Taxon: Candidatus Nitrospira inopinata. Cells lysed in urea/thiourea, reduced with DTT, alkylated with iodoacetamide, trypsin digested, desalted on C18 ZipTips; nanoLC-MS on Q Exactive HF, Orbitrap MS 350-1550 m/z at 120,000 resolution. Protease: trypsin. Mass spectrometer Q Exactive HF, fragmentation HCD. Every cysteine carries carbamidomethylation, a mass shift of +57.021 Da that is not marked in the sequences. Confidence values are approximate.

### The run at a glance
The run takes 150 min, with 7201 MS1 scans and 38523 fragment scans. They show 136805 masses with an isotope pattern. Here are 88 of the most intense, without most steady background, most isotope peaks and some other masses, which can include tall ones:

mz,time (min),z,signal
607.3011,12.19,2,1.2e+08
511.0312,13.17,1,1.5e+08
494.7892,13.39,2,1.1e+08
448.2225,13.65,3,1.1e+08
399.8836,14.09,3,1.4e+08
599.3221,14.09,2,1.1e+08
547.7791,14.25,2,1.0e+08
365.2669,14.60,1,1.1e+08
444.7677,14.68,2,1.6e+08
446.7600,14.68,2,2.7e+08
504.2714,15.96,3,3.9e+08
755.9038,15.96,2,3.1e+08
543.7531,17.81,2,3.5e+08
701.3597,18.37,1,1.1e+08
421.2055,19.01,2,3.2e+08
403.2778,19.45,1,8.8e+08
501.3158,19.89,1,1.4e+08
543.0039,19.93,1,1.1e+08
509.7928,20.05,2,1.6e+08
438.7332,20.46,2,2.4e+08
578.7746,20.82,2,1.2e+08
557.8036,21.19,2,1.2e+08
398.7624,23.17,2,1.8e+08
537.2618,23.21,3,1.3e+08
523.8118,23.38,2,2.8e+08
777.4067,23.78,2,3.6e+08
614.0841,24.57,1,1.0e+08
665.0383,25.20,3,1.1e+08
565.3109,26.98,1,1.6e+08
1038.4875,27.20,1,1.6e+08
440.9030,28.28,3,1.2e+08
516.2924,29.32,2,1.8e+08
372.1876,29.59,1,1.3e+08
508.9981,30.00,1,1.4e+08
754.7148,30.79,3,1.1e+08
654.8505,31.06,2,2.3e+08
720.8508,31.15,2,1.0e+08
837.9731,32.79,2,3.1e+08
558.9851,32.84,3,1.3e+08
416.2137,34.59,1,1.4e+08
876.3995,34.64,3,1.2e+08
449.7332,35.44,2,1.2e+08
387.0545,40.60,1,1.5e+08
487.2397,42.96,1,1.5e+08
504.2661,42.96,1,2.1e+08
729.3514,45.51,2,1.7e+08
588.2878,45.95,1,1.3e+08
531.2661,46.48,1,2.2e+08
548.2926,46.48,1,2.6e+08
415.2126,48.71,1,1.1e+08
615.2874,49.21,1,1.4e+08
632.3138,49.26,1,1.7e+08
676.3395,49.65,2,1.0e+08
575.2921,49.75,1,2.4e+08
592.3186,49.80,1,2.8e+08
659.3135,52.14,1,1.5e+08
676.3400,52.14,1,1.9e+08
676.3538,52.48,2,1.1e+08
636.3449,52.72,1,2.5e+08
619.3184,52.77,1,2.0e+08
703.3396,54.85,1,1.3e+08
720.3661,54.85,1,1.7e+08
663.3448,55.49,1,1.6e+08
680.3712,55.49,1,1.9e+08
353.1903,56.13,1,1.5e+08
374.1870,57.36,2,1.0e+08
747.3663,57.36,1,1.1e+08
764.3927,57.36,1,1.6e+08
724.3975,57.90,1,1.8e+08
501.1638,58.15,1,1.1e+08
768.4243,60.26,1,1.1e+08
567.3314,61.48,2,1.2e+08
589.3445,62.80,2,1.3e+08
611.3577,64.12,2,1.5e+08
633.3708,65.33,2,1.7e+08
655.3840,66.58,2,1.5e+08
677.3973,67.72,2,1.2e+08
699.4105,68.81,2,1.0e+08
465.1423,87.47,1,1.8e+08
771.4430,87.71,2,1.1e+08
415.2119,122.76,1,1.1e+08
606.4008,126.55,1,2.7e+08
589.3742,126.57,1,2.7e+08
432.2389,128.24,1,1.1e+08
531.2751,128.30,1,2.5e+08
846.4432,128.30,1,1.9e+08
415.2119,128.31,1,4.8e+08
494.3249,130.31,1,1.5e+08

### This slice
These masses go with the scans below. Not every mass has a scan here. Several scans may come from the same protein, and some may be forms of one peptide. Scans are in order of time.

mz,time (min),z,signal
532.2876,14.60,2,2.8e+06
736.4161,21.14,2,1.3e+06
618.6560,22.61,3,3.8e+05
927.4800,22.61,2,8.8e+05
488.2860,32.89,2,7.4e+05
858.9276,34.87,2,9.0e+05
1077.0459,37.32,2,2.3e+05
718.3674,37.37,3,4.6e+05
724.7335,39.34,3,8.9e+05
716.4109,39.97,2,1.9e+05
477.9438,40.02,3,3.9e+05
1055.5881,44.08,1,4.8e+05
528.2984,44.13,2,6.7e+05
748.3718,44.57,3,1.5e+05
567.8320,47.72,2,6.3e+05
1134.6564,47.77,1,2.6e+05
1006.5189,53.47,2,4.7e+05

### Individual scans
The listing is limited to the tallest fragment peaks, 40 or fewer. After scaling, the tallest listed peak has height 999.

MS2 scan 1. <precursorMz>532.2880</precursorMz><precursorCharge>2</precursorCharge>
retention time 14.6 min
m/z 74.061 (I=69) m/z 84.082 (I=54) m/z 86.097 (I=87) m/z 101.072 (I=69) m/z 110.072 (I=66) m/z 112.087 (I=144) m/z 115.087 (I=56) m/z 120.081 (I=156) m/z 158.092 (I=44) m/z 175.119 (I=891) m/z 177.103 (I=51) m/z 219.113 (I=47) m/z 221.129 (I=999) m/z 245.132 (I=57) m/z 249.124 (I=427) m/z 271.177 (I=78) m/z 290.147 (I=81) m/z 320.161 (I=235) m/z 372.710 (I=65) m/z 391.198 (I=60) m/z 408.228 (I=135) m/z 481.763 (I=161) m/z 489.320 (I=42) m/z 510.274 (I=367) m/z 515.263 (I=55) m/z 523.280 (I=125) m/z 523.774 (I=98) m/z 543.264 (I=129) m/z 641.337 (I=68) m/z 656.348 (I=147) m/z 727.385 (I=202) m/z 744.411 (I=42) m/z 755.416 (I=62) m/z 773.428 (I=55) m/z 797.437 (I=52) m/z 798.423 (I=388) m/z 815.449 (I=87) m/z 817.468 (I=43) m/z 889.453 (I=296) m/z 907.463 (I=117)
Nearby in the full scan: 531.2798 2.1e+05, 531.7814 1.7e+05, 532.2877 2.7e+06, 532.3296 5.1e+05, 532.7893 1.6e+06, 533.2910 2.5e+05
Best match: TFAALNRDR - very strong
Labelled peaks: [(221.13, "a2"), (175.12, "y1"), (249.12, "b2"), (798.42, "y7-17"), (889.45, "b8"), (320.16, "b3"), (727.39, "y6-17"), (481.76, "y8^2+"), (120.08, "imm. F"), (656.35, "y5-17"), (112.09, "imm. R-17"), (408.23, "y7^2+"), (543.26, "y4-17"), (523.28, "parent-18^2+"), (523.77, "parent-17^2+"), (815.45, "y7"), (86.10, "imm. L/I"), (290.15, "y2"), (74.06, "a1"), (372.71, "y6^2+"), (391.20, "b4"), (797.44, "y7-18"), (219.11, "internal FA"), (158.09, "y1-17"), (744.41, "y6")]

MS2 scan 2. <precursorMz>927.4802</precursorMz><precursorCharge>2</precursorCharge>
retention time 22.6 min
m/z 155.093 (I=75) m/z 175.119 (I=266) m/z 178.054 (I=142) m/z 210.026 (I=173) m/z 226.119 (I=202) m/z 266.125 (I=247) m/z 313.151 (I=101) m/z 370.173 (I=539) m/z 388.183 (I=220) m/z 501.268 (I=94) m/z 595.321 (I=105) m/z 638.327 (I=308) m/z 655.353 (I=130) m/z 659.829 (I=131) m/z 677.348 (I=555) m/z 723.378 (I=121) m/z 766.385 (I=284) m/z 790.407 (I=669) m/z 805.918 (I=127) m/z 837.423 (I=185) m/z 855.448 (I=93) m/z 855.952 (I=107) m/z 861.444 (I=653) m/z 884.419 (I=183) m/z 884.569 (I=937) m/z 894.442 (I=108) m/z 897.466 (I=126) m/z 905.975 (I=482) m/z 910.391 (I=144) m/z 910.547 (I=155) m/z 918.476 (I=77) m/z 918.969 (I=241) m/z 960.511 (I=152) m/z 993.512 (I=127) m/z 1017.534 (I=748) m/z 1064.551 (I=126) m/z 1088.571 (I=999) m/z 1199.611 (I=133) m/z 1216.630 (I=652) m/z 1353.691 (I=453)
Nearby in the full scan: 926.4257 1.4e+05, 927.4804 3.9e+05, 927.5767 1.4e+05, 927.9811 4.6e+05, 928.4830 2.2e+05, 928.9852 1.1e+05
Best match: [+43.0058]-TVSGIHQAGVAPTTSGTAR - strong
Labelled peaks: [(1088.57, "y12"), (1017.53, "y11"), (790.41, "y8"), (861.44, "y9"), (1216.63, "y13"), (677.35, "y14^2+"), (370.17, "b4-18"), (1353.69, "y14"), (638.33, "b6"), (766.39, "b7"), (175.12, "y1"), (266.13, "internal HQ"), (918.97, "parent-17^2+"), (388.18, "b4"), (226.12, "b2-18"), (837.42, "b8"), (960.51, "y10"), (1199.61, "y13-17"), (993.51, "b10"), (805.92, "y17^2+"), (1064.55, "b11"), (894.44, "b9"), (855.95, "y18^2+ 13C"), (313.15, "b3-18"), (501.27, "b5"), (855.45, "y18^2+"), (918.48, "parent-18^2+")]

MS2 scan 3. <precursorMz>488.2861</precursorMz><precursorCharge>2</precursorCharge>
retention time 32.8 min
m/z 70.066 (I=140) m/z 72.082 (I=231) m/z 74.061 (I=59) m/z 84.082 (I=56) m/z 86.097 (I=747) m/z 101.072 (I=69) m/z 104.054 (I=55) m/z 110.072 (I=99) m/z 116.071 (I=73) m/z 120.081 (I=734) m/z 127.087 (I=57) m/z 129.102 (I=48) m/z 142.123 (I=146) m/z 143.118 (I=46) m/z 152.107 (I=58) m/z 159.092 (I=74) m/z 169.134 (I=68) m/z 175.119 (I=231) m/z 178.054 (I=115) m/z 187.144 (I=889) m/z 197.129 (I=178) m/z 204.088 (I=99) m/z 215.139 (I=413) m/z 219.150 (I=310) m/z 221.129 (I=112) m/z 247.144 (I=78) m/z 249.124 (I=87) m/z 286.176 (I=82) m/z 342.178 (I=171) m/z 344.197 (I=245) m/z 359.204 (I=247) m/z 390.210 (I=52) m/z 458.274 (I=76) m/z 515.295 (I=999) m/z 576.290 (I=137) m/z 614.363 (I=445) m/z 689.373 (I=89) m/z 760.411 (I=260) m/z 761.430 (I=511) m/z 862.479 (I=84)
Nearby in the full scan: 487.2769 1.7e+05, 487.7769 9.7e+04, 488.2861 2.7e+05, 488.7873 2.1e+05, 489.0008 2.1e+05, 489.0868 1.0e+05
Best match: LTFVGVPSR - very strong
Labelled peaks: [(515.30, "y5"), (187.14, "a2"), (86.10, "imm. L/I"), (120.08, "imm. F"), (761.43, "y7"), (614.36, "y6"), (215.14, "b2"), (219.15, "internal FV-28"), (359.20, "y3"), (344.20, "b3-18"), (72.08, "imm. V"), (175.12, "y1"), (197.13, "b2-18"), (342.18, "y3-17"), (70.07, "imm. P"), (221.13, "y4-17^2+"), (249.12, "internal TF"), (862.48, "y8"), (247.14, "internal FV"), (458.27, "y4"), (74.06, "imm. T")]

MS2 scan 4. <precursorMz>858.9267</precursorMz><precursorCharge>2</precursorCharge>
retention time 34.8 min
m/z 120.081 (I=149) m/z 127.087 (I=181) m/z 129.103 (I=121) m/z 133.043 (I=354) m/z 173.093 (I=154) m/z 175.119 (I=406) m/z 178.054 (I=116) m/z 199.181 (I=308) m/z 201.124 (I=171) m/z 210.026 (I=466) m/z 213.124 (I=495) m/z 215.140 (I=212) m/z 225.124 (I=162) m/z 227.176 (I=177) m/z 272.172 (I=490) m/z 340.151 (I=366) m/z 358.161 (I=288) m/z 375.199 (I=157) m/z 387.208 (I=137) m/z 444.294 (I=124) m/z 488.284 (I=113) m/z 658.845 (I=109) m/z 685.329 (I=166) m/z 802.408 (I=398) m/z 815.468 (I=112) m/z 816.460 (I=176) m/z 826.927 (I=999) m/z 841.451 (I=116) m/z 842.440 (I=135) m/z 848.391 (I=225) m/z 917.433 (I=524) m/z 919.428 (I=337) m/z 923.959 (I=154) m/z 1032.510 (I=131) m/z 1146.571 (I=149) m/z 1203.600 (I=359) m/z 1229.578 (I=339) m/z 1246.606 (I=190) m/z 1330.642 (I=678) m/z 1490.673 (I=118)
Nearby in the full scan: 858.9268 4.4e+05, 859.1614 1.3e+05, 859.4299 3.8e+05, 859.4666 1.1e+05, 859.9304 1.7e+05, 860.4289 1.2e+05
Best match: EIDIGTK[+43.0058]DGQELAER - weak
Labelled peaks: [(917.43, "y8"), (175.12, "y1"), (802.41, "y7"), (340.15, "b3-18"), (1229.58, "b11"), (358.16, "b3"), (215.14, "a2"), (1246.61, "y11"), (225.12, "b2-18"), (375.20, "y3"), (488.28, "y4")]

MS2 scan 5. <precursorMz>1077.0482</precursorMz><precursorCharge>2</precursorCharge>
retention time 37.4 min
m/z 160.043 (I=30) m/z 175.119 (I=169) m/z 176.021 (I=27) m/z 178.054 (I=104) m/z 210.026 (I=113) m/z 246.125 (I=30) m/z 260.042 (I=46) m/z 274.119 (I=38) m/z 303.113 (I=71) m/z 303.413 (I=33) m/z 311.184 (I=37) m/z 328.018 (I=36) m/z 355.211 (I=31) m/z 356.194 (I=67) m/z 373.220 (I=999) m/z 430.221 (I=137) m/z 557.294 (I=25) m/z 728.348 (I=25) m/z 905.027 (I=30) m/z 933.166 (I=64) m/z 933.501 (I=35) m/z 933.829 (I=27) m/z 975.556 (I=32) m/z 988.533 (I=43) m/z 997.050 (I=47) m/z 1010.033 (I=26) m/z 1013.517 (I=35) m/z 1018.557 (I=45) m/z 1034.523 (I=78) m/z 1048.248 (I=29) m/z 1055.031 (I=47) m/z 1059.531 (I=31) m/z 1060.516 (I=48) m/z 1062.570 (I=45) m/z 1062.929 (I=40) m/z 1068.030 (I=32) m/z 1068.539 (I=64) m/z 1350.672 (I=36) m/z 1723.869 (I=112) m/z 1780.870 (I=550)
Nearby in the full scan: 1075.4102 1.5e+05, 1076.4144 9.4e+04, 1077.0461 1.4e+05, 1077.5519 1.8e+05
Best match: SWRPLYYQATAVGTADPTR - strong
Labelled peaks: [(373.22, "y3"), (1780.87, "b16"), (175.12, "y1"), (430.22, "b3"), (1723.87, "y16"), (356.19, "y3-17"), (1068.54, "parent-17^2+"), (274.12, "b2"), (1350.67, "y13"), (355.21, "y3-18"), (246.13, "a2")]

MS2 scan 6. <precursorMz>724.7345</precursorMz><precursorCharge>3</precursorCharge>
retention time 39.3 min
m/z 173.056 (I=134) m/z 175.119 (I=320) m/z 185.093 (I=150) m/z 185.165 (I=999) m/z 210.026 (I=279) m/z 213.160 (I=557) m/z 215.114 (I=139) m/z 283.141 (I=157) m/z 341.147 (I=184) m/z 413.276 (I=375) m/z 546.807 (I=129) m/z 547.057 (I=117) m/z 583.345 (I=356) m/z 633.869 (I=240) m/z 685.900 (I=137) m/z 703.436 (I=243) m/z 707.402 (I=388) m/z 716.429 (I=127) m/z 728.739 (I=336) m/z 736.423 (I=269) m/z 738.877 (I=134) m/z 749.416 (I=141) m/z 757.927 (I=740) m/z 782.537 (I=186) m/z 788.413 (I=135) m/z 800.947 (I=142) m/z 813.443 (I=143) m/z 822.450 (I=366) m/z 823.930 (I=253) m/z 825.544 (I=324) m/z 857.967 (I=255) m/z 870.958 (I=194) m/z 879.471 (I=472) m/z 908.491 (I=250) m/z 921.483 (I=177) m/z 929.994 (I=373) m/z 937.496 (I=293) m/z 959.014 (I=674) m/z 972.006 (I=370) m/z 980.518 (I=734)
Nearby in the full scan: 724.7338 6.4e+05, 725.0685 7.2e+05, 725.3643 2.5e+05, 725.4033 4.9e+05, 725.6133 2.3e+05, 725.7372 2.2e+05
Best match: VLTTNETFTPQDLPK[+43.0058]IRR - moderate
Labelled peaks: [(185.17, "a2"), (757.93, "y12^2+"), (980.52, "y16^2+"), (213.16, "b2"), (879.47, "y14^2+"), (707.40, "y11^2+"), (413.28, "y6^2+"), (929.99, "y15^2+"), (972.01, "y16-17^2+"), (822.45, "y13^2+"), (583.35, "y9^2+"), (825.54, "y6"), (175.12, "y1"), (633.87, "y10^2+"), (870.96, "y14-17^2+"), (341.15, "internal PQD"), (921.48, "b16^2+"), (813.44, "y13-18^2+"), (749.42, "y12-17^2+")]

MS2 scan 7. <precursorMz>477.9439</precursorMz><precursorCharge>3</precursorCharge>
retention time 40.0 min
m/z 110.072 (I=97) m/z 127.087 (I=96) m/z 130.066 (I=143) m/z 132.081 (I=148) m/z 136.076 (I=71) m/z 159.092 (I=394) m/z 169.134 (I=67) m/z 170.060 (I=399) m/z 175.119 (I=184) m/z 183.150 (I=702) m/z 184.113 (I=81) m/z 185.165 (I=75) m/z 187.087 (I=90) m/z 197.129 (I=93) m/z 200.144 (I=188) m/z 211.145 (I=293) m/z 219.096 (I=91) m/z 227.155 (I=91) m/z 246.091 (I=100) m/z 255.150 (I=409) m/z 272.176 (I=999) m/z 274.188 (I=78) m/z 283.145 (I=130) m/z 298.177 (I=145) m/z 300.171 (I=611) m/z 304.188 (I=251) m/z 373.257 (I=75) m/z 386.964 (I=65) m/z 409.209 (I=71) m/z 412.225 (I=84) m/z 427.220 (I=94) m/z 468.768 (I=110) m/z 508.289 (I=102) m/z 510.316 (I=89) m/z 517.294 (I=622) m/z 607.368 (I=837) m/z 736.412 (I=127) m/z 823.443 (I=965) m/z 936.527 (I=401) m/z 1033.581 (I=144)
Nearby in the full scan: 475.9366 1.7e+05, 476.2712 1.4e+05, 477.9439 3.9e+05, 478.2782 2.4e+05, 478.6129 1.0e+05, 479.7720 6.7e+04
Best match: WLVPLSEPHVVR - very strong
Labelled peaks: [(272.18, "a2"), (823.44, "y7"), (607.37, "y5"), (183.15, "internal PL-28"), (517.29, "y9^2+"), (300.17, "b2"), (936.53, "y8"), (159.09, "imm. W"), (211.15, "internal PL"), (304.19, "y5^2+"), (175.12, "y1"), (298.18, "internal PLS"), (1033.58, "y9"), (736.41, "y6"), (468.77, "y8^2+"), (508.29, "y9-18^2+"), (110.07, "imm. H"), (427.22, "internal PLSE"), (197.13, "internal VP"), (510.32, "y4"), (412.23, "y7^2+"), (274.19, "y2"), (373.26, "y3"), (169.13, "internal VP-28")]

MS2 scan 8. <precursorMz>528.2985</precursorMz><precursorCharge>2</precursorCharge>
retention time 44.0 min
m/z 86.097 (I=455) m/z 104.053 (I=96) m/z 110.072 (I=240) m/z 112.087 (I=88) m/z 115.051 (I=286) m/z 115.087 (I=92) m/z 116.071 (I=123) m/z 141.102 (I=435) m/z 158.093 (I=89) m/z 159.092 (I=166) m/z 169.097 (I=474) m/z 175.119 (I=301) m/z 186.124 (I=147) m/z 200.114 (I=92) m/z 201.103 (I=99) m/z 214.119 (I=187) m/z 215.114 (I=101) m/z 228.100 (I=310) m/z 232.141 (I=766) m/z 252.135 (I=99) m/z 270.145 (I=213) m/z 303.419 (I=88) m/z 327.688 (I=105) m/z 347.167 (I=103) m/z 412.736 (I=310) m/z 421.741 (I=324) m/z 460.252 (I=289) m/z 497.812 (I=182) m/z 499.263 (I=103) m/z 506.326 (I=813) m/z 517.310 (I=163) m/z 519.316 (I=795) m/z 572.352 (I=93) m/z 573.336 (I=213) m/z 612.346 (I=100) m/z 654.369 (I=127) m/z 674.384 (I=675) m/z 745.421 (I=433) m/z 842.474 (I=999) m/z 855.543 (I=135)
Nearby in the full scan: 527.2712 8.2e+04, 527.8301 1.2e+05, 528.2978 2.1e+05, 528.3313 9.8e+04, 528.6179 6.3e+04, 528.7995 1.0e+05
Best match: [+43.0058]-AVPATIIDGR - strong
Labelled peaks: [(842.47, "y8"), (232.14, "y2"), (674.38, "y6"), (169.10, "internal PA"), (86.10, "imm. L/I"), (141.10, "internal PA-28"), (745.42, "y7"), (421.74, "y8^2+"), (412.74, "y8-18^2+"), (175.12, "y1"), (460.25, "y4"), (115.05, "b1"), (573.34, "y5"), (270.15, "internal PAT"), (214.12, "b2"), (186.12, "a2"), (347.17, "y3"), (215.11, "y2-17"), (252.14, "internal PAT-18"), (158.09, "y1-17"), (112.09, "imm. R-17")]

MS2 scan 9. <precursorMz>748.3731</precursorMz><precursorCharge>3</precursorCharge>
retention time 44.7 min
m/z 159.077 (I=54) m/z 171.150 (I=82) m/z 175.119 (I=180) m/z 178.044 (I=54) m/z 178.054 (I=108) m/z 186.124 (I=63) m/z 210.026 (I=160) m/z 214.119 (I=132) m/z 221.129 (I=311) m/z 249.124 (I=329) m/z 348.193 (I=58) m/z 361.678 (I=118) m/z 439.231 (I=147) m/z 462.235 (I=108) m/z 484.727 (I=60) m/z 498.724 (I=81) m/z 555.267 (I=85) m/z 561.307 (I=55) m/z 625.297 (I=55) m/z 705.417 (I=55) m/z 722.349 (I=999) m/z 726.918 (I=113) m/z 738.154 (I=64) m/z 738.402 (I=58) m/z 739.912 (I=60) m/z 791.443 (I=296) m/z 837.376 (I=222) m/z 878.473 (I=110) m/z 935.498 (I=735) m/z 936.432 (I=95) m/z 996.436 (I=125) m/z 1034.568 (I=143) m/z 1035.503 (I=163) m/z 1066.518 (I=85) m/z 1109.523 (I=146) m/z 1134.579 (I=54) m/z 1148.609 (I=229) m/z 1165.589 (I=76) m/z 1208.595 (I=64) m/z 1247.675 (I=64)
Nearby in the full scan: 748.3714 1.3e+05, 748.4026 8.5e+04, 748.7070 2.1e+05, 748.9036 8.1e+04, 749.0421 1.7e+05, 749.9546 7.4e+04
Best match: not identified

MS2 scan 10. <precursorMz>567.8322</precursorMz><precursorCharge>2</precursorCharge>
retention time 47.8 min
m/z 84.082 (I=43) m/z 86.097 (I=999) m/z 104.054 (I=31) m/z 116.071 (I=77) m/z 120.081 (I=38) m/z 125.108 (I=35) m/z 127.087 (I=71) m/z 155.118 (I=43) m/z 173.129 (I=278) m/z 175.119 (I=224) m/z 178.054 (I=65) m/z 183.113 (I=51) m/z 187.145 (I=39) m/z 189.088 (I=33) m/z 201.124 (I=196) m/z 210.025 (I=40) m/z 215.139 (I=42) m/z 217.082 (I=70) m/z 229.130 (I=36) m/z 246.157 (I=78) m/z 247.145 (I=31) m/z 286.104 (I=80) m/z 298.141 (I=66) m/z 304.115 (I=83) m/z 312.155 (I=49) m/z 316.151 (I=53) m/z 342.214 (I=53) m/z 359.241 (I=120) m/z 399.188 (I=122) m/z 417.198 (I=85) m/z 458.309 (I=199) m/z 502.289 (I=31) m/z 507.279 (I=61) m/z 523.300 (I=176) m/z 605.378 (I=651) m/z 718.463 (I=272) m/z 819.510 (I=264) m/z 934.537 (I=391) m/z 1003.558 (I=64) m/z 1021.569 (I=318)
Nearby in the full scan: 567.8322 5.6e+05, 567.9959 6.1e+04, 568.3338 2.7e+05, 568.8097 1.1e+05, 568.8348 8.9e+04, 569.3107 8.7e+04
Best match: LSDTLFVLAR - very strong
Labelled peaks: [(86.10, "imm. L/I"), (605.38, "y5"), (934.54, "y8"), (1021.57, "y9"), (173.13, "a2"), (718.46, "y6"), (819.51, "y7"), (175.12, "y1"), (458.31, "y4"), (201.12, "b2"), (399.19, "b4-18"), (359.24, "y3"), (417.20, "b4"), (304.12, "internal SDT"), (286.10, "internal SDT-18"), (246.16, "y2"), (217.08, "internal DT"), (298.14, "b3-18"), (1003.56, "y9-18"), (316.15, "b3"), (342.21, "y3-17"), (183.11, "b2-18"), (215.14, "internal TL"), (187.15, "internal TL-28"), (120.08, "imm. F"), (229.13, "y2-17"), (189.09, "internal DT-28"), (247.15, "internal FV")]

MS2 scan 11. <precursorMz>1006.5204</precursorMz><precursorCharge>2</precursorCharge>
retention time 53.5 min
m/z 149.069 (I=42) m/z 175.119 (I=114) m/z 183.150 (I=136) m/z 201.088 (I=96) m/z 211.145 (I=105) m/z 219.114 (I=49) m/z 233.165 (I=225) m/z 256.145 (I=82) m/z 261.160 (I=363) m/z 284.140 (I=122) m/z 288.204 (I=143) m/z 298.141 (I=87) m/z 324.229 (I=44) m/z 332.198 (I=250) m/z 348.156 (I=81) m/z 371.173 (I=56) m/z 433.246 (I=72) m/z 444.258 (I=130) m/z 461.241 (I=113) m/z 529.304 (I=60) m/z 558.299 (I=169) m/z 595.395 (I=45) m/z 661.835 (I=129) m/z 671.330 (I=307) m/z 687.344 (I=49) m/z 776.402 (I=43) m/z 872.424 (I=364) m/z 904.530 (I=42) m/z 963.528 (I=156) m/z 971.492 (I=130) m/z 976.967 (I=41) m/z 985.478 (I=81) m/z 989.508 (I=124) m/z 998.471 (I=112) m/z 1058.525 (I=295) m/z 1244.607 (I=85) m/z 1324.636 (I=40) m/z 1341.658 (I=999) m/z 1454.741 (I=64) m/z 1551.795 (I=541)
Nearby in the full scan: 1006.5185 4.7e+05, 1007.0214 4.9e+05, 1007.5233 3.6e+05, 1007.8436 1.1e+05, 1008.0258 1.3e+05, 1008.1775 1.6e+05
Best match: LFAEPLPWSVGQENPTAR - very strong
Labelled peaks: [(1341.66, "y12"), (1551.80, "y14"), (872.42, "y8"), (261.16, "b2"), (671.33, "y12^2+"), (1058.53, "y10"), (332.20, "b3"), (233.17, "a2"), (558.30, "b5"), (183.15, "internal PL-28"), (971.49, "y9"), (444.26, "y4"), (284.14, "internal PW"), (175.12, "y1"), (461.24, "b4"), (211.15, "internal PL"), (201.09, "internal AE"), (298.14, "internal AEP"), (1244.61, "y11"), (256.15, "internal PW-28"), (348.16, "internal FAE"), (433.25, "a4"), (1454.74, "b13"), (371.17, "internal PWS"), (219.11, "internal FA"), (687.34, "y6"), (776.40, "y14^2+"), (1324.64, "y12-17")]

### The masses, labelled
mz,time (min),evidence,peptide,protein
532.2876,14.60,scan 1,TFAALNRDR,DUF1318 domain-containing protein (A0A0S4KM82)
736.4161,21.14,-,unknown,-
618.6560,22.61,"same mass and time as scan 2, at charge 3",[+43.0058]-TVSGIHQAGVAPTTSGTAR,Uncharacterized protein (A0A0S4KUD8)
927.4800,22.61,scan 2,[+43.0058]-TVSGIHQAGVAPTTSGTAR,Uncharacterized protein (A0A0S4KUD8)
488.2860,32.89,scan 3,LTFVGVPSR,Putative Thioredoxin (A0A0S4KZB4)
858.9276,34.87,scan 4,EIDIGTK[+43.0058]DGQELAER (uncertain),"Putative Thioredoxin (A0A0S4KZB4), if the peptide is right"
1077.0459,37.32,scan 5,SWRPLYYQATAVGTADPTR,Uncharacterized protein (A0A0S4KUD8)
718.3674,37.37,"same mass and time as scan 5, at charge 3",SWRPLYYQATAVGTADPTR,Uncharacterized protein (A0A0S4KUD8)
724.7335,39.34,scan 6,VLTTNETFTPQDLPK[+43.0058]IRR (uncertain),"DUF1318 domain-containing protein (A0A0S4KM82), if the peptide is right"
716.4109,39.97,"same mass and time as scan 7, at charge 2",WLVPLSEPHVVR,Uncharacterized protein (A0A0S4KUD8)
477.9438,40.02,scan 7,WLVPLSEPHVVR,Uncharacterized protein (A0A0S4KUD8)
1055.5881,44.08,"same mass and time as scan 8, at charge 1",[+43.0058]-AVPATIIDGR,Putative Thioredoxin (A0A0S4KZB4)
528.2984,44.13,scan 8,[+43.0058]-AVPATIIDGR,Putative Thioredoxin (A0A0S4KZB4)
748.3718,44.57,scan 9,unknown,-
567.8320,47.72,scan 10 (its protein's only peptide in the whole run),LSDTLFVLAR,yvqK (rests on one peptide)
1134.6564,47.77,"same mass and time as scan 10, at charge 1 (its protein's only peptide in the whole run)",LSDTLFVLAR,yvqK (rests on one peptide)
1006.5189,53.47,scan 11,LFAEPLPWSVGQENPTAR,Uncharacterized protein (A0A0S4KUD8)

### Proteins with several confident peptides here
- Scans 2, 5, 7 and 11: 4 peptides of Uncharacterized protein (NITINOP_1833, A0A0S4KUD8, Candidatus Nitrospira). These scans cover residues 10-27, 298-316, 771-782 and 942-960 of its 1094 residues.
- Scans 3 and 8: 2 peptides of Putative Thioredoxin (NITINOP_2086, A0A0S4KZB4, Candidatus Nitrospira). These scans cover residues 54-72 of its 88 residues. Scan 4 may belong here too.